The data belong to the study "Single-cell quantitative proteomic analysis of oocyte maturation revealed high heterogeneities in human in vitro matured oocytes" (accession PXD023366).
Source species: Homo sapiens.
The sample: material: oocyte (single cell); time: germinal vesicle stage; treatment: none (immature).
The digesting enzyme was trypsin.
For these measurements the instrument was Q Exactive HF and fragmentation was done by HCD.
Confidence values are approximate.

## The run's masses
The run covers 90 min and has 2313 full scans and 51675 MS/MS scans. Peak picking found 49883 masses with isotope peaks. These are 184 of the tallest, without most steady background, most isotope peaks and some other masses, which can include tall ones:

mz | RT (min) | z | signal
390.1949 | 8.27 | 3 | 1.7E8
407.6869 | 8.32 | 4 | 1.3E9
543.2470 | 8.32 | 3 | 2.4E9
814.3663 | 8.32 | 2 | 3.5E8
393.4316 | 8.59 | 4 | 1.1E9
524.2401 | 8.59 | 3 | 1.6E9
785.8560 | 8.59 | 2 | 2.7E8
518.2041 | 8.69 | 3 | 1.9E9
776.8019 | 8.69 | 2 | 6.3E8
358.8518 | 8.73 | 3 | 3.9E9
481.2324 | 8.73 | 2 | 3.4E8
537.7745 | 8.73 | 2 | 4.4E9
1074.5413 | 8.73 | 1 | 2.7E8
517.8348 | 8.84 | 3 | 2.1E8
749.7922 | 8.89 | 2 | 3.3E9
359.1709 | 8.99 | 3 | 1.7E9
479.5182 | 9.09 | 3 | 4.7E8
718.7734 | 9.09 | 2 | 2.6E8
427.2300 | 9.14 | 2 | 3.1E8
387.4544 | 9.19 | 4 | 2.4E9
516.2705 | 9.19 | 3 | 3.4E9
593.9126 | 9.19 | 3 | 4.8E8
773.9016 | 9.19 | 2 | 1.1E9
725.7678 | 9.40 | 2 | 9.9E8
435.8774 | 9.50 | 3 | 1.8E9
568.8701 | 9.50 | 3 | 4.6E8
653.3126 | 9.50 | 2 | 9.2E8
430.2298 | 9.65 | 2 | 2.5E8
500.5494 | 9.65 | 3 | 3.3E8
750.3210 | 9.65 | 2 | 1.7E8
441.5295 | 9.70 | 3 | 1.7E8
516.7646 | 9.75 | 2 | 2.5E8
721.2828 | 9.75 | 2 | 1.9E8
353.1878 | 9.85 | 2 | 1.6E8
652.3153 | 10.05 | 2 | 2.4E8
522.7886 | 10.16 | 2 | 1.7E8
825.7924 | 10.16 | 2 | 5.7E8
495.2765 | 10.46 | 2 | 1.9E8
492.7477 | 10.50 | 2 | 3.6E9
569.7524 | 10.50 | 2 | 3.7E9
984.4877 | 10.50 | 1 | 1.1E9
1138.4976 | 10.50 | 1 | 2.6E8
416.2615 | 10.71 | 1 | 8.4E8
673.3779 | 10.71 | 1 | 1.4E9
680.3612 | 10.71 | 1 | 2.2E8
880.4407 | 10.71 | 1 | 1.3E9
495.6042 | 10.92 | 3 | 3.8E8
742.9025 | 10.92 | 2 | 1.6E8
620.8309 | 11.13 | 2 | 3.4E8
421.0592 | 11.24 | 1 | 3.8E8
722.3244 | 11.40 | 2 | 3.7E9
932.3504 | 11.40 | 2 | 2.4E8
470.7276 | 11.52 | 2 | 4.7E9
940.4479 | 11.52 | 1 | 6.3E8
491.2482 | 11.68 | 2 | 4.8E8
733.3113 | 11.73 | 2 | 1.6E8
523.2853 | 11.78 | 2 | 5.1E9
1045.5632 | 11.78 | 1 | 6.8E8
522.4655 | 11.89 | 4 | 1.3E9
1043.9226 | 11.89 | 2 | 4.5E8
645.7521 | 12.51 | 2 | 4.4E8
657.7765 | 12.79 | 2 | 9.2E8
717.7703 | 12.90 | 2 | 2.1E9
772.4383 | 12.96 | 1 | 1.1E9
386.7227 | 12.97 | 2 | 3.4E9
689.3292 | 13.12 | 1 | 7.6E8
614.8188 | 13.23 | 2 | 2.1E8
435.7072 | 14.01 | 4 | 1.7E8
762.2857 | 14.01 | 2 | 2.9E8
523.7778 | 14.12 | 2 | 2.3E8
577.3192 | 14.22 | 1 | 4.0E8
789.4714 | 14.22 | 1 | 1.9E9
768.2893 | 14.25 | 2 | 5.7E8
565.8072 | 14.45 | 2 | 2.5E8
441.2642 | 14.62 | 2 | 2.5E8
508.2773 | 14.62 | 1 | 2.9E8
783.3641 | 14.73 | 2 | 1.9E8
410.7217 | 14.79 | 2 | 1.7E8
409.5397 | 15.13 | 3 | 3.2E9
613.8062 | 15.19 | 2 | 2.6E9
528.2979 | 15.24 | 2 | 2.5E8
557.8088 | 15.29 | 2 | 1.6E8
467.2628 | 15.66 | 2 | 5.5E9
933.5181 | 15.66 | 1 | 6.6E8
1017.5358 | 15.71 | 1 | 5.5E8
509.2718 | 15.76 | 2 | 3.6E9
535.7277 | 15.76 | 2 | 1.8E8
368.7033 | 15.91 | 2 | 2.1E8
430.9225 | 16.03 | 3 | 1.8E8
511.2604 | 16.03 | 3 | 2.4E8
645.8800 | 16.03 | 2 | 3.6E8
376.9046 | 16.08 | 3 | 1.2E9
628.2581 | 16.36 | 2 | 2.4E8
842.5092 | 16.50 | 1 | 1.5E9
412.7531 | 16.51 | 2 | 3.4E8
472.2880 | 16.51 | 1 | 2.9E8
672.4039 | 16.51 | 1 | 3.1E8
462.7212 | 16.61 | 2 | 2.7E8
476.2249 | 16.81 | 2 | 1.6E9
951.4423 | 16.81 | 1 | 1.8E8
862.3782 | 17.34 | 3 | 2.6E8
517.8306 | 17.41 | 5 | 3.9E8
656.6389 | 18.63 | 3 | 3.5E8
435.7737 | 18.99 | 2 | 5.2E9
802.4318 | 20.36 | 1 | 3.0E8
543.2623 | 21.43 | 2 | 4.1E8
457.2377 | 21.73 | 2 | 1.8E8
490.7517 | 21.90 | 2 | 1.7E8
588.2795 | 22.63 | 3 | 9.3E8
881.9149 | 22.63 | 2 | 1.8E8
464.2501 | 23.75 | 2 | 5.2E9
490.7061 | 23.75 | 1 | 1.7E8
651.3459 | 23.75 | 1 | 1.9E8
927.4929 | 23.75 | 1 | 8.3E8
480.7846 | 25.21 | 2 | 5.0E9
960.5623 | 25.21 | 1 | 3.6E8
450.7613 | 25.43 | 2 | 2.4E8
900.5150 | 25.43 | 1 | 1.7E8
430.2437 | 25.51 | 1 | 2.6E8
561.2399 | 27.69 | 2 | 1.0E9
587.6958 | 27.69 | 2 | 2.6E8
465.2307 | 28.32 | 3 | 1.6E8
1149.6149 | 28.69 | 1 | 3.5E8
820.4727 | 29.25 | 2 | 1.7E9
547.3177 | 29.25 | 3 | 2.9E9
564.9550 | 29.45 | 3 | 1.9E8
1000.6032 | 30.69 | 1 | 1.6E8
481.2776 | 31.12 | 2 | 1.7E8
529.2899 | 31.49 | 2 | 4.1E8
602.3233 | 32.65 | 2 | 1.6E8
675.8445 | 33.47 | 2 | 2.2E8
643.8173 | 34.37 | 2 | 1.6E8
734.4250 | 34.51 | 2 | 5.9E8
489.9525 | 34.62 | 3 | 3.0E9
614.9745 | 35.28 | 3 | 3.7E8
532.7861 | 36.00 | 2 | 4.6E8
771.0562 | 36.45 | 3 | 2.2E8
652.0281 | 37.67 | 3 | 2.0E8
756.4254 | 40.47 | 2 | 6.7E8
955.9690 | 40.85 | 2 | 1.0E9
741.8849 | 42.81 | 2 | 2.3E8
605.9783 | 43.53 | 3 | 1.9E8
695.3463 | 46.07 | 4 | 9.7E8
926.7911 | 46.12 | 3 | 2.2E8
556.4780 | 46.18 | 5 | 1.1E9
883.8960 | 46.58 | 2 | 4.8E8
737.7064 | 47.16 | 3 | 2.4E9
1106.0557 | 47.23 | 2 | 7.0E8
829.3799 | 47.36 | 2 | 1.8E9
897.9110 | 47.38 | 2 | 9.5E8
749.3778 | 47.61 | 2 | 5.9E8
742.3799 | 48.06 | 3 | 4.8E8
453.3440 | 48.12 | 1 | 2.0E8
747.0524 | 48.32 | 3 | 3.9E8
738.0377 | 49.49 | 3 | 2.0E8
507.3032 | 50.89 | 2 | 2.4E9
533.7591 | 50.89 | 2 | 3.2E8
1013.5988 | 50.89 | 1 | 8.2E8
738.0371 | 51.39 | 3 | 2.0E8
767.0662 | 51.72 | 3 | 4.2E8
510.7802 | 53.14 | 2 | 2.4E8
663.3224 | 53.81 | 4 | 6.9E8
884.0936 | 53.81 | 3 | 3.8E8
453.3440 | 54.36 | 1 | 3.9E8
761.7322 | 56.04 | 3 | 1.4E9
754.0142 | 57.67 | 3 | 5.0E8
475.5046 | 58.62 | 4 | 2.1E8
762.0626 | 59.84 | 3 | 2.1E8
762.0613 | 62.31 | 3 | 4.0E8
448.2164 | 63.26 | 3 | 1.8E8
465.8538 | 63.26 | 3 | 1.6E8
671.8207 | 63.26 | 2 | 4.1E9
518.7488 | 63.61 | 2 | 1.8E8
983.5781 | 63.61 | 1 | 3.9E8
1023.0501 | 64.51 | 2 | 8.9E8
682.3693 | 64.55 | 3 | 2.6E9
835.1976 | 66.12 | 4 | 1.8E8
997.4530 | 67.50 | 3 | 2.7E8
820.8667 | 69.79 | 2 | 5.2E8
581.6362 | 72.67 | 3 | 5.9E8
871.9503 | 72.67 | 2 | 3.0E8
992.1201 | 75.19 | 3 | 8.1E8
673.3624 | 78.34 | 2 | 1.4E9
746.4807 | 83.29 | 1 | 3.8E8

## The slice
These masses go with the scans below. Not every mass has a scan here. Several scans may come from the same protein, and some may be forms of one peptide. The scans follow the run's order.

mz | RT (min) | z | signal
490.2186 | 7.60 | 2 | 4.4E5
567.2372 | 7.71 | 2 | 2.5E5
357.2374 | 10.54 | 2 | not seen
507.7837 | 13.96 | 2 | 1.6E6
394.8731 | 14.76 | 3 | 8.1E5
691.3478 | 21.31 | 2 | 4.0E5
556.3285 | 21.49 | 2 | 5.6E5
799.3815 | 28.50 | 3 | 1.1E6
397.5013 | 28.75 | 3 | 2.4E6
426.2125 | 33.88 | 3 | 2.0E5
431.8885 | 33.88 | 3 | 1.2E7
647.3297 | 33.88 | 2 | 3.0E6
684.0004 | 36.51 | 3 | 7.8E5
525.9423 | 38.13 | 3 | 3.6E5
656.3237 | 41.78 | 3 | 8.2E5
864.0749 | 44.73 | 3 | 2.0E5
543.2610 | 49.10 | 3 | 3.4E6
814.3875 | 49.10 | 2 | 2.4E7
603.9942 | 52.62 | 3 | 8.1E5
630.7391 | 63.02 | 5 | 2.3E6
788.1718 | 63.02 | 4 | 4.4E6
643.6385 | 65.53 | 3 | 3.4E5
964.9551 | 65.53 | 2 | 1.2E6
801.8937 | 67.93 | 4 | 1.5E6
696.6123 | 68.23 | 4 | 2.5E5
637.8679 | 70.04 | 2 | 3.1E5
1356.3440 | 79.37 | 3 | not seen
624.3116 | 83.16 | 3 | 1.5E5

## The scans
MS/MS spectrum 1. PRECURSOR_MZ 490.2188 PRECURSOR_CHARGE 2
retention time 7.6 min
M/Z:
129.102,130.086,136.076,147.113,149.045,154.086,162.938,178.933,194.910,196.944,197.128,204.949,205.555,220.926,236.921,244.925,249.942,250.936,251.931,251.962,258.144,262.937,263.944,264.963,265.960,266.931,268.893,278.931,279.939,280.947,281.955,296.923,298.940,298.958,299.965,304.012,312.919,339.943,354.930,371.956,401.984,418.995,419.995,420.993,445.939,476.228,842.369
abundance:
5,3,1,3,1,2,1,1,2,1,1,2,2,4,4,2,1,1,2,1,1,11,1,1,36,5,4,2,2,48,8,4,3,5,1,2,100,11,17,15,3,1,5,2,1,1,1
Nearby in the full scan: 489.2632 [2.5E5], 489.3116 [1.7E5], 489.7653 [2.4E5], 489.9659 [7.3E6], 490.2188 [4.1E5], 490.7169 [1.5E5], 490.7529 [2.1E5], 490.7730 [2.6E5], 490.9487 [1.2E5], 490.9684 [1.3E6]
First choice: HSYDC(+57.02)GIK, high, 90%
Peak assignments:
y1-H2O	129.10
y1-NH3	130.09
Y immonium	136.08
y1	147.11
y7	842.37

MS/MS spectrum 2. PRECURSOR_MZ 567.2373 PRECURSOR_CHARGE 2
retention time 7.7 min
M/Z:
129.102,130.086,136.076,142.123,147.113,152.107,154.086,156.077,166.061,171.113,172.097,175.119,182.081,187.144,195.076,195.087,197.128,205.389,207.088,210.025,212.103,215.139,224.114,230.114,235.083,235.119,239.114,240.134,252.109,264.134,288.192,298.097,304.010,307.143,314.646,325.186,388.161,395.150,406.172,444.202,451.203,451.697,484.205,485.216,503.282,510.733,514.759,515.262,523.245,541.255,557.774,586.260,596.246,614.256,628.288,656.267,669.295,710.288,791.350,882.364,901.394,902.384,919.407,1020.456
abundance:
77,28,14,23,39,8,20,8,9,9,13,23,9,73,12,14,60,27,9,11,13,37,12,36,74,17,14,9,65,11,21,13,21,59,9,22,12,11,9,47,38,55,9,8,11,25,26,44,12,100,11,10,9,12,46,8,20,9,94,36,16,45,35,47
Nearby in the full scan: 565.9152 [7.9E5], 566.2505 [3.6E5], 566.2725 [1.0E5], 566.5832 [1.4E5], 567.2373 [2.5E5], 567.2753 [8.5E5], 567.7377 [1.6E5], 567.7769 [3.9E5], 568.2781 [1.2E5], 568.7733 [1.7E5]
First choice: NHPESYHSY, low, 50%; or another sequence or form, low, 50%
Peak assignments:
Y immonium	136.08
y1	182.08
a2	224.11
b2-NH3	235.08
b2	252.11
y3-H2O	388.16
y3	406.17
y5	656.27
b6-H2O	710.29
y7	882.36

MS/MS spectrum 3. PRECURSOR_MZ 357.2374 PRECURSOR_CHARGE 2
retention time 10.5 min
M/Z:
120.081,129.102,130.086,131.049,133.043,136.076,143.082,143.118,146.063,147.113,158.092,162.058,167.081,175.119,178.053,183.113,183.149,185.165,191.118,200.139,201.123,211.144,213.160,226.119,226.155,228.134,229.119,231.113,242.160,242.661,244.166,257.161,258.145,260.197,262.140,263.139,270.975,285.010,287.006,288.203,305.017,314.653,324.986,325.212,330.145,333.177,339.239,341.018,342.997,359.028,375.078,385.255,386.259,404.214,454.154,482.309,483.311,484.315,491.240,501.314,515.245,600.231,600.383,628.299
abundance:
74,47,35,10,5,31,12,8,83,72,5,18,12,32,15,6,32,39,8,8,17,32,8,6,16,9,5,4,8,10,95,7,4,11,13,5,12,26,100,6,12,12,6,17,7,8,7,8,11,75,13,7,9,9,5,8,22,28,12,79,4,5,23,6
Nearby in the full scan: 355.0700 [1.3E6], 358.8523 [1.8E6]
First choice: no confident match

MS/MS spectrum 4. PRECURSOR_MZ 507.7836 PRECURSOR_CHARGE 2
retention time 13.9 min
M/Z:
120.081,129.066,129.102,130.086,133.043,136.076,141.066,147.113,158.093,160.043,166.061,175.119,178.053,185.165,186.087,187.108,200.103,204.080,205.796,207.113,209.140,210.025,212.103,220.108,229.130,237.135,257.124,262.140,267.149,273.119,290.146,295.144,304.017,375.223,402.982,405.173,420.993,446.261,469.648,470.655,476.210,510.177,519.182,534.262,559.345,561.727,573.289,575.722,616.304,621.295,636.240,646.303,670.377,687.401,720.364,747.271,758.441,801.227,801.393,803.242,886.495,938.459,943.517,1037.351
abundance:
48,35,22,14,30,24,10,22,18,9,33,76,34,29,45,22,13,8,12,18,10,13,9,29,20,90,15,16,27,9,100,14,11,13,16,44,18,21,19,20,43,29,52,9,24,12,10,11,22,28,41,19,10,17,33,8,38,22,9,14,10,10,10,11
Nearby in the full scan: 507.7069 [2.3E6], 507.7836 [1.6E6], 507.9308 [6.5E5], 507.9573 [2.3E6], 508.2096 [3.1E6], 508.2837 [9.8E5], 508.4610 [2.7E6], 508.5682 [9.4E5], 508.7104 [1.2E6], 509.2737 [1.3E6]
First choice: AGGAAQLALDK, very high, 99%
Peak assignments:
b2	129.07
y1-H2O	129.10
y1-NH3	130.09
y1	147.11
a3	158.09
b3	186.09
internal-GAA	200.10
a4	229.13
b4	257.12
y2	262.14
y3	375.22
y4	446.26
y5	559.35
y6-NH3	670.38
y6	687.40
y7	758.44
y9	886.50
y10	943.52

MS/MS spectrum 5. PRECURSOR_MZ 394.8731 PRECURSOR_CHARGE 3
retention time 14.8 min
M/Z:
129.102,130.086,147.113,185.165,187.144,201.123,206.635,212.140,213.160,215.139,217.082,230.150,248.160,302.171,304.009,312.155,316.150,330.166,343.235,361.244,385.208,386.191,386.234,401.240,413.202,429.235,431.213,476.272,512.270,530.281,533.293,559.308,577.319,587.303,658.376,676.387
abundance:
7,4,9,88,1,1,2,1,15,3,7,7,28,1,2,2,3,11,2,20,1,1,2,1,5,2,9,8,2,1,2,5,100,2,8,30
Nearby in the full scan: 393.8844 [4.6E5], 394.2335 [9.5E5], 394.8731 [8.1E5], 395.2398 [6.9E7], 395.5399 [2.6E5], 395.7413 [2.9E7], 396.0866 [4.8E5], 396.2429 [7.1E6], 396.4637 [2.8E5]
First choice: LTKDESPYTK with an M+1 precursor, high, 90%
Peak assignments:
y1-H2O	129.10
y1-NH3	130.09
y1	147.11
a2	187.14
b2	215.14
y2-H2O	230.15
y2	248.16
b3	343.24
a5	559.31
b5	587.30

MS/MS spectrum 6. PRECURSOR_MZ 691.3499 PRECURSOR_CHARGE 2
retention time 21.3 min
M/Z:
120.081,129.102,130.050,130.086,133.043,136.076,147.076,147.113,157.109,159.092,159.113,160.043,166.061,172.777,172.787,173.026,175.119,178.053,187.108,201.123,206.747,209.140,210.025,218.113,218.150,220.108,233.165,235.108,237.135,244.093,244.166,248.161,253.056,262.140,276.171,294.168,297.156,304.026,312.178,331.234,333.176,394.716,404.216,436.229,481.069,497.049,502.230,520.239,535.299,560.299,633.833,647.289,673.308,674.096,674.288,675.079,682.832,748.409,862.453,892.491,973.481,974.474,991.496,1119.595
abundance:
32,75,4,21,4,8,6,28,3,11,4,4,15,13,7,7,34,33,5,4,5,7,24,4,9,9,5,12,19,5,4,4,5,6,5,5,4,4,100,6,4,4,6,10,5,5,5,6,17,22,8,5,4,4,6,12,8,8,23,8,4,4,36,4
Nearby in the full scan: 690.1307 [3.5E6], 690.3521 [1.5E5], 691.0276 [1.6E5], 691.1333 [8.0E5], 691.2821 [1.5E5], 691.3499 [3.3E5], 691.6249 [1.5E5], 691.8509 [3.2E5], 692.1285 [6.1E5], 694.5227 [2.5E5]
First choice: DFKENNVVFNR, very high, 99%
Peak assignments:
F immonium	120.08
y1-H2O	157.11
y1	175.12
a2	235.11
y3	436.23
b4-H2O	502.23
b4	520.24
y4	535.30
y9++	560.30
y10++	633.83
precursor-NH3++	682.83
y6	748.41
y7	862.45
y8-H2O	973.48
y8-NH3	974.47
y8	991.50
y9	1119.60

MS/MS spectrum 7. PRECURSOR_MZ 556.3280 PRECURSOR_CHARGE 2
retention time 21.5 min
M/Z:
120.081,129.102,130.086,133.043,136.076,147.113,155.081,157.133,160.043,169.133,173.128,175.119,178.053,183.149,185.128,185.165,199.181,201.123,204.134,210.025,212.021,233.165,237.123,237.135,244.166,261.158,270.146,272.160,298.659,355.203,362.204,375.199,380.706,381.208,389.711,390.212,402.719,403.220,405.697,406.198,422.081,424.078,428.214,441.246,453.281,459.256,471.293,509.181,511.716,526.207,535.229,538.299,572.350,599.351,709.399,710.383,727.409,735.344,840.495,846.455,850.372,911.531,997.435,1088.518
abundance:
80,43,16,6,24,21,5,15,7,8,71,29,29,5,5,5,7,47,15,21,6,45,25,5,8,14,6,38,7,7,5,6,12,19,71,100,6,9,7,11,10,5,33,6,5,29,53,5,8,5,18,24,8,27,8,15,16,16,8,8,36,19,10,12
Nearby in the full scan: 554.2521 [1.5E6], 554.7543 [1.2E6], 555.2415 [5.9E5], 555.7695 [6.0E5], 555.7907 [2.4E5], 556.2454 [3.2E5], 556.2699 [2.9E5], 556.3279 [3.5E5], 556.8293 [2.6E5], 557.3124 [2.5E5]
First choice: TVAIQGAPGIGK, very high, 99%
Peak assignments:
y1-H2O	129.10
y1-NH3	130.09
y1	147.11
a2	173.13
b2	201.12
y2	204.13
a3	244.17
b3	272.16
y5	471.29
y7	599.35
y8-NH3	710.38
y8	727.41
y9	840.50
y10	911.53

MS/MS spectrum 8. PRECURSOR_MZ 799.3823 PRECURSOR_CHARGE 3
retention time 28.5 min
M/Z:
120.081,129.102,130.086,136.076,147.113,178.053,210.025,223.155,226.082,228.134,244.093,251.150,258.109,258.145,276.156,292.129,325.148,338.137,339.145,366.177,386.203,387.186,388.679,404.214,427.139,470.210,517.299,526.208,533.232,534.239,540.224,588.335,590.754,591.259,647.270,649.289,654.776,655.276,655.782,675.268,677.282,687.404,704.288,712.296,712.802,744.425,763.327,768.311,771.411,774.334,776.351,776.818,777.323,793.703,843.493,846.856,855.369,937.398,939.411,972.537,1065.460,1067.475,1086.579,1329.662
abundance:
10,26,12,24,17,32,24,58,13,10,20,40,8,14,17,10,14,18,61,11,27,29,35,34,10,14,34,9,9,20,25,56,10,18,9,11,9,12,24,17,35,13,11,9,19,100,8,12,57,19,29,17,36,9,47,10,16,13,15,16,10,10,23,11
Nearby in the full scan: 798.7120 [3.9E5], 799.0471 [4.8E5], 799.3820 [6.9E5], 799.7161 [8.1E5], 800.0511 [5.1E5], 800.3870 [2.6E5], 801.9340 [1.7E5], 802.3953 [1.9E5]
First choice: HIDCAHVYQNENEVGVAIQEK, very high, 99%
Peak assignments:
y1-H2O	129.10
y1-NH3	130.09
Y immonium	136.08
y1	147.11
a2	223.16
internal-NE-H2O	226.08
internal-GVA	228.13
internal-NE	244.09
b2	251.15
internal-QE	258.11
y2-H2O	258.15
y2	276.16
internal-YQ	292.13
b6++	339.15
b3	366.18
y3-H2O	386.20
y3-NH3	387.19
b7++	388.68
y3	404.21
internal-DCAH	427.14
b8++	470.21
y4	517.30
b9++	534.24
b5	540.22
y5	588.34
b10++	591.26
b11-NH3++	647.27
a6	649.29
b11++	655.78
b6	677.28
y6	687.40
b12-NH3++	704.29
b12++	712.80
y7	744.43
b7	776.35
b13++	777.32
precursor-NH3+++	793.70
y8	843.49
b15-NH3++	846.86
b15++	855.37
b8	939.41
y9	972.54
b9	1067.48
y10	1086.58
y12	1329.66

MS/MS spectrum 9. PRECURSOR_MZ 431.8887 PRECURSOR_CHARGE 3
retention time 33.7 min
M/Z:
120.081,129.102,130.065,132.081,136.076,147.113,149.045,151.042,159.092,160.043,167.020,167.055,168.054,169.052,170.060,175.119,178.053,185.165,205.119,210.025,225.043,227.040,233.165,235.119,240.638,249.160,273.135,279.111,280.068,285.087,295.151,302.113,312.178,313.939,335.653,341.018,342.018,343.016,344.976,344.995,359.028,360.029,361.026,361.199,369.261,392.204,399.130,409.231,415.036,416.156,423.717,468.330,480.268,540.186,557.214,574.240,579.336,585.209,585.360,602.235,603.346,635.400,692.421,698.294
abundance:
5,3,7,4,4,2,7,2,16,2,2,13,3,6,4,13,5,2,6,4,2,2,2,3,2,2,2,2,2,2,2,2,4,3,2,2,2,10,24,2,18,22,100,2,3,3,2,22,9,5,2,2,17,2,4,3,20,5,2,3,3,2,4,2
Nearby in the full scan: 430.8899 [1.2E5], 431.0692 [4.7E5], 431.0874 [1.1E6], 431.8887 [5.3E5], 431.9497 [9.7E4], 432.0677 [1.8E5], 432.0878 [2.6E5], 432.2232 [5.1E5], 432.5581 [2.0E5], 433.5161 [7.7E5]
First choice: WDNWIVAPHR, very high, 99%
Peak assignments:
W immonium	159.09
y1	175.12
y3++	205.12
y4++	240.64
y2-NH3	295.15
b2	302.11
y2	312.18
y3-NH3	392.20
b3-NH3	399.13
y3	409.23
b3	416.16
y4	480.27
a4	574.24
y5	579.34
b4-NH3	585.21
b4	602.24
y6	692.42
b5-NH3	698.29

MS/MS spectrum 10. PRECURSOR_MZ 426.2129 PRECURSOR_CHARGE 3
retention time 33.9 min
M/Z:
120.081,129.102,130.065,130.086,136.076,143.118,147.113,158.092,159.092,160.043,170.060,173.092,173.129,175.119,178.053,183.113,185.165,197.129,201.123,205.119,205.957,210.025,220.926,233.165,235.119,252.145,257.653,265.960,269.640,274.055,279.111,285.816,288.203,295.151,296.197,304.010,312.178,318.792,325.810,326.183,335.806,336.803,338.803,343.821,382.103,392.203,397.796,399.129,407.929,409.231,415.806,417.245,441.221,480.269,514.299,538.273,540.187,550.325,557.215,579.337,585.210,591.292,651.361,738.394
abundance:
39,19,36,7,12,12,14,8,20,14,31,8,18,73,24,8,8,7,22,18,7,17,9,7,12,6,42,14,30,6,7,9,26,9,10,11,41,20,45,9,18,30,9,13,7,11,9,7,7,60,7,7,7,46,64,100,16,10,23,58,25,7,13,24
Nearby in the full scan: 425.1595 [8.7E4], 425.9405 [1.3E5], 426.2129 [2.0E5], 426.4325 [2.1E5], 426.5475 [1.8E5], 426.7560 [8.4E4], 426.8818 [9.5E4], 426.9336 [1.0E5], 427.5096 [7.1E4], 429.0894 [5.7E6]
Against scan 9, the neutral mass is about 17.03 Da lighter. Shared peaks include that scan's y1, y2, y3, y3++, y4 and y5. Moved by the same mass: scan 9's b3 to 399.13, b4 to 585.21.
First choice: WDN(-17.03)WIVAPHR, moderate, 70%; or another sequence or form, very low, 30%
Peak assignments:
y1-NH3	158.09
W immonium	159.09
y1	175.12
y3++	205.12
y2-NH3	295.15
y2	312.18
b3-NH3	382.10
y3-NH3	392.20
b3	399.13
y3	409.23
y4	480.27
a4	557.22
y5	579.34
b4	585.21

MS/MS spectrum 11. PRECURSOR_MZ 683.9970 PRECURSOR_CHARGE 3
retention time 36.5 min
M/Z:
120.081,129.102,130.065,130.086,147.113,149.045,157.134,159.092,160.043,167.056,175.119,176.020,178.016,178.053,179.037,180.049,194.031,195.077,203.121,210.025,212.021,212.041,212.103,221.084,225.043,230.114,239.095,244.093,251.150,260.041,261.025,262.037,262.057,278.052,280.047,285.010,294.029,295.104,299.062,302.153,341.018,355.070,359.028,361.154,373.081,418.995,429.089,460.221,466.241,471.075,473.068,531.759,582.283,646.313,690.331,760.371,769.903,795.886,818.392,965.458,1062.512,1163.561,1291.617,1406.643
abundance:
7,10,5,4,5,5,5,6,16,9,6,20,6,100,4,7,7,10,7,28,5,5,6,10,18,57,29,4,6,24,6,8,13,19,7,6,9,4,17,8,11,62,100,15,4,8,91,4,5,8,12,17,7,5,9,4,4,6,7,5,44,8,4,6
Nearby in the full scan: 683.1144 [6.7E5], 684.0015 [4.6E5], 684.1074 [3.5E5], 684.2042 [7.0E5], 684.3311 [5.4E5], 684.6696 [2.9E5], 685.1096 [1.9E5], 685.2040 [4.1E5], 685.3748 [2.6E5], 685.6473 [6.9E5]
First choice: TQMVALDGATPFQSHYQR, very high, 99%
Peak assignments:
F immonium	120.08
y1	175.12
b2-H2O	212.10
b2	230.11
internal-DGA	244.09
y4++	302.15
b3	361.15
b4	460.22
y3	466.24
y8++	531.76
y9++	582.28
y11++	646.31
y5	690.33
y13++	760.37
y14++	795.89
y6	818.39
y7	965.46
y8	1062.51
y9	1163.56
y11	1291.62
y12	1406.64

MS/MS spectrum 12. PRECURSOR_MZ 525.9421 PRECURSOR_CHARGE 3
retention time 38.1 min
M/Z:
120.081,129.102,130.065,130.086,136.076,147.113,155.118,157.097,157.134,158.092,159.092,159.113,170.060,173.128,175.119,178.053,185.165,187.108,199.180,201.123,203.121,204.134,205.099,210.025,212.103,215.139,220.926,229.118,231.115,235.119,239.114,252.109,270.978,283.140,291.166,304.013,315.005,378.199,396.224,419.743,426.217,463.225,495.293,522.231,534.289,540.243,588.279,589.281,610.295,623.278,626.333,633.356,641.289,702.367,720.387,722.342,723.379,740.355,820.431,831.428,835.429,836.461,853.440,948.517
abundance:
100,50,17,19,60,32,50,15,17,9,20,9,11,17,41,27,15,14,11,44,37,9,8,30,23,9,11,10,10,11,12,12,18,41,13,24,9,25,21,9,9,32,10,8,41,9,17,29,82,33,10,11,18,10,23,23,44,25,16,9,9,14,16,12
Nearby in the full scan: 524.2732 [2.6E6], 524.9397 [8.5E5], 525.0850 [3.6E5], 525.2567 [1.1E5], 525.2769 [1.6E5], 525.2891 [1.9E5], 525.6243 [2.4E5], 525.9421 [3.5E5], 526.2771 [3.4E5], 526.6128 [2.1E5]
First choice: THDSVTVLLFNSSR, very high, 99%
Peak assignments:
F immonium	120.08
y1-NH3	158.09
y1	175.12
b2	239.11
y4	463.23
b5-H2O	522.23
b5	540.24
y5	610.30
b6-H2O	623.28
b6	641.29
b7-H2O	722.34
y6	723.38
b7	740.36
b8-H2O	835.43
y7	836.46
b8	853.44
b9-H2O	948.52

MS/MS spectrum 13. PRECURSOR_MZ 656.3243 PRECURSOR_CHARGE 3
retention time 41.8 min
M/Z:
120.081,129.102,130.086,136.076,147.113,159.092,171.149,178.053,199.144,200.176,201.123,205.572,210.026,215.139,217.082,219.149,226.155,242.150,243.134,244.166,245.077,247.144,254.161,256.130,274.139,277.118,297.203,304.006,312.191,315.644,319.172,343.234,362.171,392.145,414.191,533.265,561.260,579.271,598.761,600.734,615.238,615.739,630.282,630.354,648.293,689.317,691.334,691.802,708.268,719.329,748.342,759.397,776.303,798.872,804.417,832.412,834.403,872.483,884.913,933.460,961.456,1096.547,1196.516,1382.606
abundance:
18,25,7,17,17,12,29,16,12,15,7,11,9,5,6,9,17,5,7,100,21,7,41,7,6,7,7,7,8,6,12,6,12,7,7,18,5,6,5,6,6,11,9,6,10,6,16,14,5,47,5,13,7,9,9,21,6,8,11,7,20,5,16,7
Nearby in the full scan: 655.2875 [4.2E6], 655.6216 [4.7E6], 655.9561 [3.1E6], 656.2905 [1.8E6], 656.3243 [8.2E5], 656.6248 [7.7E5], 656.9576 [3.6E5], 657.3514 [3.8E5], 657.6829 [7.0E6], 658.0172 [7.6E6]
First choice: VVTATLWGEDADKFDGSR, high, 90%
Peak assignments:
F immonium	120.08
W immonium	159.09
a2	171.15
b2	199.14
y3	319.17
y11++	598.76
y12++	691.80
y13++	748.34
y14++	798.87
y16++	884.91
y11	1196.52
y12	1382.61

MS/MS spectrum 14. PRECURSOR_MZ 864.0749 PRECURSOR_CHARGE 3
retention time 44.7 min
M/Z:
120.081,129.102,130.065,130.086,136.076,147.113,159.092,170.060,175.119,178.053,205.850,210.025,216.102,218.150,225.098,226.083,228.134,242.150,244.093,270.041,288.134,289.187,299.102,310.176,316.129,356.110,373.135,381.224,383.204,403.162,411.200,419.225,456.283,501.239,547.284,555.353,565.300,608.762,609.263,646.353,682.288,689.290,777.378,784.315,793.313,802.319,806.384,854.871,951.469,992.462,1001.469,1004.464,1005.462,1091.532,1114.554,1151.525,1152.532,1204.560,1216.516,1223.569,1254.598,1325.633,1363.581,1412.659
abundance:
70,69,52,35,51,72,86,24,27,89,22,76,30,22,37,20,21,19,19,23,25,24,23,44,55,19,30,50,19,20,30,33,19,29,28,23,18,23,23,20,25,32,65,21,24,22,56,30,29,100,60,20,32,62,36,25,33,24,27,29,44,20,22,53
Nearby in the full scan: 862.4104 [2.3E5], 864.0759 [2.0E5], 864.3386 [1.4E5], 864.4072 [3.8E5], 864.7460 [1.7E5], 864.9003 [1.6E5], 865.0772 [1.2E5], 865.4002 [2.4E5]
First choice: TTAHYDPATEEFIIHSPDFEAAK, very high, 99%
Peak assignments:
F immonium	120.08
y1-H2O	129.10
y1-NH3	130.09
Y immonium	136.08
y1	147.11
y2	218.15
y3	289.19
a4	383.20
b4	411.20
y9++	501.24
y5-H2O	547.28
y5	565.30
b11++	608.76
b11++ isotope	609.26
b12++	682.29
b6	689.29
y7	777.38
y17++	951.47
y9	1001.47
b18-H2O++	1004.46
y10	1114.55
b20++	1151.53
b11	1216.52
b12	1363.58

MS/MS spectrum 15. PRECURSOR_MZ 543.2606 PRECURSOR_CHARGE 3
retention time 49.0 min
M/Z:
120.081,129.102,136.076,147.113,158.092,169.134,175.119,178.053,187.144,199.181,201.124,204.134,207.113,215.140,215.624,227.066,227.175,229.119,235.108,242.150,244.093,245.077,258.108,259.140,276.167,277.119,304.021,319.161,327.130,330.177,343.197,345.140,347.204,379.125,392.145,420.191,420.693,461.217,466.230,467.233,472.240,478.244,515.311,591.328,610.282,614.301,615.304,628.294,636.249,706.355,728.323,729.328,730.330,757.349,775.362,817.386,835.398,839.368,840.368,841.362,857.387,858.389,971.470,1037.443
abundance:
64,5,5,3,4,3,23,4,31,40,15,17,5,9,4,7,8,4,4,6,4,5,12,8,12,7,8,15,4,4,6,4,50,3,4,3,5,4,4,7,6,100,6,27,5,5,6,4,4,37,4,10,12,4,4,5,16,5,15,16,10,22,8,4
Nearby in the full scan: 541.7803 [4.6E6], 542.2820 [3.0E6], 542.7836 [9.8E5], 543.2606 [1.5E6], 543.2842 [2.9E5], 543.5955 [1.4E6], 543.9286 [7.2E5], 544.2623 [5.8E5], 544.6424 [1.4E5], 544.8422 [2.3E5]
First choice: TLQESSFEDIMATR, very high, 99%
Peak assignments:
F immonium	120.08
y1-NH3	158.09
y1	175.12
a2	187.14
internal-DI-CO	201.12
internal-SF-CO	207.11
b2	215.14
internal-ED-H2O	227.07
internal-DI	229.12
internal-SF	235.11
internal-LQ	242.15
internal-ED	245.08
internal-QE	258.11
y2-NH3	259.14
y2	276.17
internal-FE	277.12
internal-QES-H2O	327.13
y3-NH3	330.18
b3	343.20
internal-QES	345.14
y3	347.20
internal-FED	392.15
y4-NH3	461.22
b4	472.24
y4	478.24
y5	591.33
b6-H2O	628.29
y6	706.36
b7-H2O	775.36
y7-H2O	817.39
y7	835.40
b9	1037.44

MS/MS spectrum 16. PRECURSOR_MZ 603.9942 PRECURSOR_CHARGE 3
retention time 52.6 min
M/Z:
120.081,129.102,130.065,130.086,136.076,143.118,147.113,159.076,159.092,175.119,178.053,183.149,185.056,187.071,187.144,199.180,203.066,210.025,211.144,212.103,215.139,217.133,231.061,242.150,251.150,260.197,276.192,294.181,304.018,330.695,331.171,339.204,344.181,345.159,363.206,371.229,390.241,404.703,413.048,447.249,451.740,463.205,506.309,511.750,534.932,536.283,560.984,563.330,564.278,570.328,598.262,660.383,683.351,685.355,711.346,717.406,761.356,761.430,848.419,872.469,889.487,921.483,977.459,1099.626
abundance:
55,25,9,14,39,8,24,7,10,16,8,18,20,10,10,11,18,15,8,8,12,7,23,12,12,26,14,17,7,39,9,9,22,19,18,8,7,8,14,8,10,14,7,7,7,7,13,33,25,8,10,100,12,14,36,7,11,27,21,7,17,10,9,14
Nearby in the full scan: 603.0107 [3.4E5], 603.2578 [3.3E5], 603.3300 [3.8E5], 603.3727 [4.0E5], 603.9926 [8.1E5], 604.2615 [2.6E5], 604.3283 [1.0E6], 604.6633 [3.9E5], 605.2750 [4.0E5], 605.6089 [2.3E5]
First choice: FPESHLPIQTPGAFLR, very high, 99%
Peak assignments:
F immonium	120.08
y1	175.12
a2	217.13
y6++	330.70
internal-PIQ	339.20
b7++	404.70
y4	506.31
y5	563.33
internal-PESHL	564.28
b5	598.26
y6	660.38
a6	683.35
b6	711.35
y7	761.43
y8-NH3	872.47
y8	889.49
b8	921.48
y10	1099.63

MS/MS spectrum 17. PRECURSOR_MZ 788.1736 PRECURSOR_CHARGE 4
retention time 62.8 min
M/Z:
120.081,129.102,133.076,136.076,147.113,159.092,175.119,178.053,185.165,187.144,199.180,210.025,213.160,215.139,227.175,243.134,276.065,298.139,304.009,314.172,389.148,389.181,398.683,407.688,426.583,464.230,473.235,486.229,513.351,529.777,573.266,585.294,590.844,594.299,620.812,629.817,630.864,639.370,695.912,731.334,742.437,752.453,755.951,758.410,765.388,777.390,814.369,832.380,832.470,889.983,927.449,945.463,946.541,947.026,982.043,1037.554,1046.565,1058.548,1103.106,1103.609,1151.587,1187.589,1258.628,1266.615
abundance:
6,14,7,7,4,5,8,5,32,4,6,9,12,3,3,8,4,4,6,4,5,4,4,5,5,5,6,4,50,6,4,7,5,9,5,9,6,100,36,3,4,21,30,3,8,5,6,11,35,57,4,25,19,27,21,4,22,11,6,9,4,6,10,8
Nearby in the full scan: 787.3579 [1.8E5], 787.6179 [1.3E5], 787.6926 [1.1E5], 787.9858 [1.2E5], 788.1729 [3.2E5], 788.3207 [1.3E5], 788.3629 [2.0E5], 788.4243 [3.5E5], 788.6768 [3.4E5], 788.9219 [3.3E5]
First choice: KDGNASGTTLLEALDC(+57.02)ILPPTRPTDKPLR, very high, 99%
Peak assignments:
y1	175.12
internal-TL-CO	187.14
internal-LL-CO	199.18
internal-TL	215.14
internal-LL	227.18
internal-LE	243.13
internal-DC(+57.02)	276.07
internal-LEA	314.17
internal-LDC(+57.02)	389.15
b9-H2O++	407.69
y11+++	426.58
b10-H2O++	464.23
b10++	473.24
b5	486.23
y4	513.35
b11++	529.78
b6	573.27
b12-H2O++	585.29
y10++	590.84
b12++	594.30
b13-H2O++	620.81
b13++	629.82
y11++	639.37
y12++	695.91
b8	731.33
y13++	752.45
b9-H2O	814.37
b9	832.38
y14++	832.47
y15++	889.98
b10-H2O	927.45
b10	945.46
y17++	982.04
y18-H2O++	1037.55
y18++	1046.57
b11	1058.55
y19++	1103.11
y19++ isotope	1103.61
b12	1187.59
b13	1258.63

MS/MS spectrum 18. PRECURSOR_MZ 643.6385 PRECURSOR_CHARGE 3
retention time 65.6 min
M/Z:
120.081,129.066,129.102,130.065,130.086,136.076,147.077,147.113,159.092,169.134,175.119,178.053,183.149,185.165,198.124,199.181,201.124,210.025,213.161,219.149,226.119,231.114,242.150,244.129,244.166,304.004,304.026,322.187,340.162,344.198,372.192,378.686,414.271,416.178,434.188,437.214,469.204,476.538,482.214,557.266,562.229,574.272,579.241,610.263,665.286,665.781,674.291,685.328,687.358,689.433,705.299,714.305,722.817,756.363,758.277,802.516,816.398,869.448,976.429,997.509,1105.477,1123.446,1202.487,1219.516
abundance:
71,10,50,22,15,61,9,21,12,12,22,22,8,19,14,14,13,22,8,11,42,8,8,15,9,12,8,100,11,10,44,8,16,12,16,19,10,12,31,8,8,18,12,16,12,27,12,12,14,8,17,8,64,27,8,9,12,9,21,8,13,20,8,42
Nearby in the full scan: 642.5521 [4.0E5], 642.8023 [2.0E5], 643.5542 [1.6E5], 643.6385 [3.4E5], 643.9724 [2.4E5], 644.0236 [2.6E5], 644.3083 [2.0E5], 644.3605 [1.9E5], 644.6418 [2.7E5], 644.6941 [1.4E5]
First choice: (-17.03)-QFLLPQNEC(+57.02)ELHDFR, very high, 99%
Peak assignments:
F immonium	120.08
y1	175.12
internal-PQ-CO	198.12
internal-PQ	226.12
a2	231.11
y2	322.19
internal-PQN	340.16
a3	344.20
b3	372.19
y3	437.21
internal-PQNE	469.20
y4	574.27
y9++	610.26
y10-H2O++	665.29
y10-NH3++	665.78
y10++	674.29
y5	687.36
y11-NH3++	714.31
y11++	722.82
internal-PQNEC(+57.02)E	758.28
y6	816.40
y7	976.43
y8	1105.48
y9-NH3	1202.49
y9	1219.52

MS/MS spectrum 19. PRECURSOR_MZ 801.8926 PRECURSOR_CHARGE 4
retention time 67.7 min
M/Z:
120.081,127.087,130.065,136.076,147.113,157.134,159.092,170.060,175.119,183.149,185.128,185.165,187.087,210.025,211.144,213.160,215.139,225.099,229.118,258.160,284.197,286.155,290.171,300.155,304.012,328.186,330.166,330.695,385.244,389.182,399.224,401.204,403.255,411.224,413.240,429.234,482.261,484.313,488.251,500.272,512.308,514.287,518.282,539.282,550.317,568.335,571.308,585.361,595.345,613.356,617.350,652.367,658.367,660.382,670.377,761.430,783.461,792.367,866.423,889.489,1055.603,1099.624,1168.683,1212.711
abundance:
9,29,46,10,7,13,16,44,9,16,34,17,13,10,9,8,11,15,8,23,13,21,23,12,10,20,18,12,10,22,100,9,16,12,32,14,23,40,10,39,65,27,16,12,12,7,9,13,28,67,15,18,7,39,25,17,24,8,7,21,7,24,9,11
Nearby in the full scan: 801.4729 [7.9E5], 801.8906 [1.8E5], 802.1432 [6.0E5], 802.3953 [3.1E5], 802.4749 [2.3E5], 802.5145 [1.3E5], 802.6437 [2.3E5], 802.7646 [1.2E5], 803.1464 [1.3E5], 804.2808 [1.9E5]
First choice: VWSLTGQVAEDRFPESHLPIQTPGAFLR and an iron(III) ion in place of three protons (+52.911 Da), position not fixed by the fragments, low, 40%; or another sequence or form, low, 60%
Peak assignments:
F immonium	120.08
W immonium	159.09
y1	175.12
a2	258.16
b2	286.16
y6++	330.70
y10++	550.32
y6	660.38
y7	761.43
y8	889.49
y10	1099.62
y11	1212.71

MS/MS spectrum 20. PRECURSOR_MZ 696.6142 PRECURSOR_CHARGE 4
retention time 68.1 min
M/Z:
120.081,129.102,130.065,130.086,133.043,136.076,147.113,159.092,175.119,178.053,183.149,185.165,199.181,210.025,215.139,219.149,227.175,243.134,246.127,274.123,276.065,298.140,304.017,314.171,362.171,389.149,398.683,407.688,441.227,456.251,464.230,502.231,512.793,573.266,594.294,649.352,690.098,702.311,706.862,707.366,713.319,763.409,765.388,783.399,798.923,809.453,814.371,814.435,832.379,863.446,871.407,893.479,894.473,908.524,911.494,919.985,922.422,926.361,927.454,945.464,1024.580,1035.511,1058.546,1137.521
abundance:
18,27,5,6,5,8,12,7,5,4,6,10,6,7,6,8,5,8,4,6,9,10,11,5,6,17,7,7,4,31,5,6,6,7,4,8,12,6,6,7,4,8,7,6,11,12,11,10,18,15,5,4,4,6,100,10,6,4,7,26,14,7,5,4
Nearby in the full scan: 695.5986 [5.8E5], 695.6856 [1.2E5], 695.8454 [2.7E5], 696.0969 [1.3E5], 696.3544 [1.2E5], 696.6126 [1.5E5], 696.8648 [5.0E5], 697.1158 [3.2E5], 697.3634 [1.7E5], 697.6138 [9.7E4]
Against scan 17, this peptide measures about 366.24 Da lighter. Recurring here: scan 17's b6, b9, b10, b11 and b12++. Moved by the same mass, divided by the ion's charge: that scan's y4 to 147.11 (y1 here), y11++ to 456.25 (y8++ here), y12++ to 512.79 (y9++ here), y14++ to 649.35 (y11++ here), y15++ to 706.86 (y12++ here).
First choice: KDGNASGTTLLEALDC(+57.02)ILPPTRPTDK, high, 90%
Peak assignments:
y1-H2O	129.10
y1-NH3	130.09
C(cam) immonium	133.04
y1	147.11
internal-LL-CO	199.18
internal-TL	215.14
internal-LL	227.18
internal-LE	243.13
internal-C(+57.02)I-CO	246.13
internal-C(+57.02)I	274.12
internal-DC(+57.02)	276.07
internal-LEA	314.17
internal-LDC(+57.02)	389.15
b9-H2O++	407.69
y8++	456.25
b10-H2O++	464.23
internal-LDC(+57.02)I	502.23
y9++	512.79
b6	573.27
b12++	594.29
y11++	649.35
y12++	706.86
y12++ isotope	707.37
b8-H2O	713.32
y13++	763.41
y14++	798.92
b9-H2O	814.37
y7	814.44
b9	832.38
y15++	863.45
y8-H2O	893.48
y8-NH3	894.47
y8	911.49
y16++	919.99
b10-H2O	927.45
b10	945.46
y9	1024.58
b11	1058.55

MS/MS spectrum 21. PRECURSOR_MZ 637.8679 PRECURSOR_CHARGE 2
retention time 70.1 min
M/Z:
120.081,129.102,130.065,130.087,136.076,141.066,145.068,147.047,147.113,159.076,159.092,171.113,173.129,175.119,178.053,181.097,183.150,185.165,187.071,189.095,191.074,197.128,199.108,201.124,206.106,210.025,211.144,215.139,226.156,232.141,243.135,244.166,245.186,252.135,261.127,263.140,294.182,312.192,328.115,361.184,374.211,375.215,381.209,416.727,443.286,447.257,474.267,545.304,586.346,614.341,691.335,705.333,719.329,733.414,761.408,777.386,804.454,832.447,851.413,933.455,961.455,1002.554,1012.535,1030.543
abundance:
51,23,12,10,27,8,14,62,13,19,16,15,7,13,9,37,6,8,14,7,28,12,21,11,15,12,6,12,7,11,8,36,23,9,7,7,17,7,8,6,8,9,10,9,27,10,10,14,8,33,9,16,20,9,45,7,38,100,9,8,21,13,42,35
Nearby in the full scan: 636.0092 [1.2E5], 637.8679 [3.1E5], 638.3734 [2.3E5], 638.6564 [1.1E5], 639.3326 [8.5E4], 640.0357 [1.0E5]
First choice: RNPFVFAPTLL, low, 50%; or another sequence or form, low, 50%
Peak assignments:
F immonium	120.08
y2	245.19
internal-PTL-H2O	294.18
internal-PTL	312.19
b6++	381.21
b7++	416.73
y4	443.29
a5	586.35
b5	614.34
a6	733.41
b6	761.41
a7	804.45
b7	832.45
a9	1002.55
b9-H2O	1012.54
b9	1030.54

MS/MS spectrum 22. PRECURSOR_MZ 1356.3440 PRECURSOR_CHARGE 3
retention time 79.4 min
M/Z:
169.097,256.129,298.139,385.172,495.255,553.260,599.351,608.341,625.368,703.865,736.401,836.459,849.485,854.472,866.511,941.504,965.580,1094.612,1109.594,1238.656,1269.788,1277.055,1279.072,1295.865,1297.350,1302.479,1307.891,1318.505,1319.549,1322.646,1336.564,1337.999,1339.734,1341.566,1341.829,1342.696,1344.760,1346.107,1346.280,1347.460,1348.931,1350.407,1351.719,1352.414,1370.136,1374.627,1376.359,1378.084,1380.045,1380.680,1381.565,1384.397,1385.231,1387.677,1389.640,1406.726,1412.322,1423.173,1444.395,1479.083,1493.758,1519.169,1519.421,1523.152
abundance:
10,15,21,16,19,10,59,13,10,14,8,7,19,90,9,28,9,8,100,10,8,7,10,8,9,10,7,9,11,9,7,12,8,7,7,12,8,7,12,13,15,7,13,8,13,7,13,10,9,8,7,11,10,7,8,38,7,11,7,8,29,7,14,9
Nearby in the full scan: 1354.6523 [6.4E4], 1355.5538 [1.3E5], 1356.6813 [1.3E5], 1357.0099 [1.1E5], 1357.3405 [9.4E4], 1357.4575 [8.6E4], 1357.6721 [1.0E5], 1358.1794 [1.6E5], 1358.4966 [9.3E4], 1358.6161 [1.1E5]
First choice: QIGNVLQIVESC(+57.02)SQLQGFQSEEVSPAEPASPGTPQQVK, high, 90%
Peak assignments:
internal-PA	169.10
internal-SPA	256.13
internal-PAE	298.14
internal-SPAE	385.17
b5-NH3	495.26
internal-PAEPAS	553.26
y5	599.35
b6-NH3	608.34
b6	625.37
y14++	703.87
b7-NH3	736.40
y8-H2O	836.46
b8-NH3	849.49
y8	854.47
b8	866.51
y9	941.50
b9	965.58
b10	1094.61
y11	1109.59
y14	1406.73
y15	1493.76

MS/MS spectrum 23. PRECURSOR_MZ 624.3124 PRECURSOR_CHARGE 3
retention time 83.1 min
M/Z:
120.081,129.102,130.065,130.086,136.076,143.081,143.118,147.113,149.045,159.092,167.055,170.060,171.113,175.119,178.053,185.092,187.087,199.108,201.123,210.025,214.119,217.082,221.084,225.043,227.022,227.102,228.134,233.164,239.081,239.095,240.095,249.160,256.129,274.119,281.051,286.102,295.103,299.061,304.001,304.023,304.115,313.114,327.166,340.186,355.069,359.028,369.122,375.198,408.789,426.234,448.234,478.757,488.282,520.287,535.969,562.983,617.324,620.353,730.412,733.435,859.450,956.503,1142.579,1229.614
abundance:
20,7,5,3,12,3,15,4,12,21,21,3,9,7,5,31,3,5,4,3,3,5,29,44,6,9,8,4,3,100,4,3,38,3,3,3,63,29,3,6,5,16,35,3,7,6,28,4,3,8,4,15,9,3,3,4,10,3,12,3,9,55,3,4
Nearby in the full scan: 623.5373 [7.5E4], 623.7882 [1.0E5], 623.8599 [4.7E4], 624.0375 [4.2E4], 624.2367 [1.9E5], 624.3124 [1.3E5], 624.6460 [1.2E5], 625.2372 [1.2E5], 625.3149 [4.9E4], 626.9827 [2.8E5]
First choice: (+42.01)-AAAAVSESWPELELAER, very high, 99%
Peak assignments:
W immonium	159.09
y1	175.12
b2	185.09
internal-AAA	214.12
a3	228.13
b3	256.13
internal-SES-H2O	286.10
internal-SES	304.12
b4	327.17
internal-PEL	340.19
y3	375.20
b5	426.23
y8++	478.76
y4	488.28
y5	617.32
y6	730.41
y7	859.45
y8	956.50
y9	1142.58
y10	1229.61

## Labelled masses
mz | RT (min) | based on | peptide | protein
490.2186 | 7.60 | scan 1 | HSYDC(+57.02)GIK | ZP1
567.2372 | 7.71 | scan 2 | NHPESYHSY (only a guess) | GNPDA2, if the peptide is right
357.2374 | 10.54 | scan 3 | no label | -
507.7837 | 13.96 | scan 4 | AGGAAQLALDK | ACADVL
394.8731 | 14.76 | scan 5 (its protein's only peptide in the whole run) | LTKDESPYTK with an M+1 precursor | GRIP1 (rests on one peptide)
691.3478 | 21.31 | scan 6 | DFKENNVVFNR | TIMM44
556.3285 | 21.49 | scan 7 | TVAIQGAPGIGK | NLRP8
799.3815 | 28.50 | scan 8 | HIDCAHVYQNENEVGVAIQEK | AKR1B1
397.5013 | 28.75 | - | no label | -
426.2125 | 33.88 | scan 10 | WDN(-17.03)WIVAPHR (uncertain) | GDF9, if the peptide is right
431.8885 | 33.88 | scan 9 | WDNWIVAPHR | GDF9
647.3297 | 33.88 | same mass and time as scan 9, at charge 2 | WDNWIVAPHR | GDF9
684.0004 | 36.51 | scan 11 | TQMVALDGATPFQSHYQR | ZP1
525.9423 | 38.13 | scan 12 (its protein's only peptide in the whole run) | THDSVTVLLFNSSR | NUDT14 (rests on one peptide)
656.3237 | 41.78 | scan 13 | VVTATLWGEDADKFDGSR | RPA1
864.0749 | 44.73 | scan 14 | TTAHYDPATEEFIIHSPDFEAAK | ACOX3
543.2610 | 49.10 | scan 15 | TLQESSFEDIMATR | TLE6
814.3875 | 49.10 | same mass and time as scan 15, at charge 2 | TLQESSFEDIMATR | TLE6
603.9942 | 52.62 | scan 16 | FPESHLPIQTPGAFLR | TLE6
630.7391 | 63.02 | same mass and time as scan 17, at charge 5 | KDGNASGTTLLEALDC(+57.02)ILPPTRPTDKPLR | EEF1A1 (or a close relative)
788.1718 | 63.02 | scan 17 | KDGNASGTTLLEALDC(+57.02)ILPPTRPTDKPLR | EEF1A1 (or a close relative)
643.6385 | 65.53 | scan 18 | (-17.03)-QFLLPQNEC(+57.02)ELHDFR | GDF9
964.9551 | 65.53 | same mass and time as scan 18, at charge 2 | (-17.03)-QFLLPQNEC(+57.02)ELHDFR | GDF9
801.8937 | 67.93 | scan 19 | VWSLTGQVAEDRFPESHLPIQTPGAFLR plus an iron(III) ion in place of three protons (+52.911 Da), site not determined (only a guess) | TLE6, if the peptide is right
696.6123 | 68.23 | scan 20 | KDGNASGTTLLEALDC(+57.02)ILPPTRPTDK | EEF1A1 (or a close relative)
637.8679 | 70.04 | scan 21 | RNPFVFAPTLL (only a guess) | AFM, if the peptide is right
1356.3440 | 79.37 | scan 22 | QIGNVLQIVESC(+57.02)SQLQGFQSEEVSPAEPASPGTPQQVK | TLE6
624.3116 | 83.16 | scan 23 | (+42.01)-AAAAVSESWPELELAER | LRRC47

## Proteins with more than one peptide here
- Scans 1 and 11: 2 peptides of Zona pellucida sperm-binding protein 1 (ZP1, P60852). These scans cover residues 39-46 and 487-504 of its 638 residues.
- Scans 9 and 18: 2 peptides of Growth/differentiation factor 9 (GDF9, O60383). These scans cover residues 345-359 and 367-376 of its 454 residues. Scan 10 may belong here too.
- Scans 15, 16 and 22: 3 peptides of Transducin-like enhancer protein 6 (TLE6, Q9H808). These scans cover residues 74-111, 114-127 and 323-338 of its 572 residues. Scan 19 may belong here too.
- Scans 17 and 20: 2 peptides of Elongation factor 1-alpha 1 (EEF1A1, P68104). These scans cover residues 219-247 of its 462 residues. Each could also come from a close relative.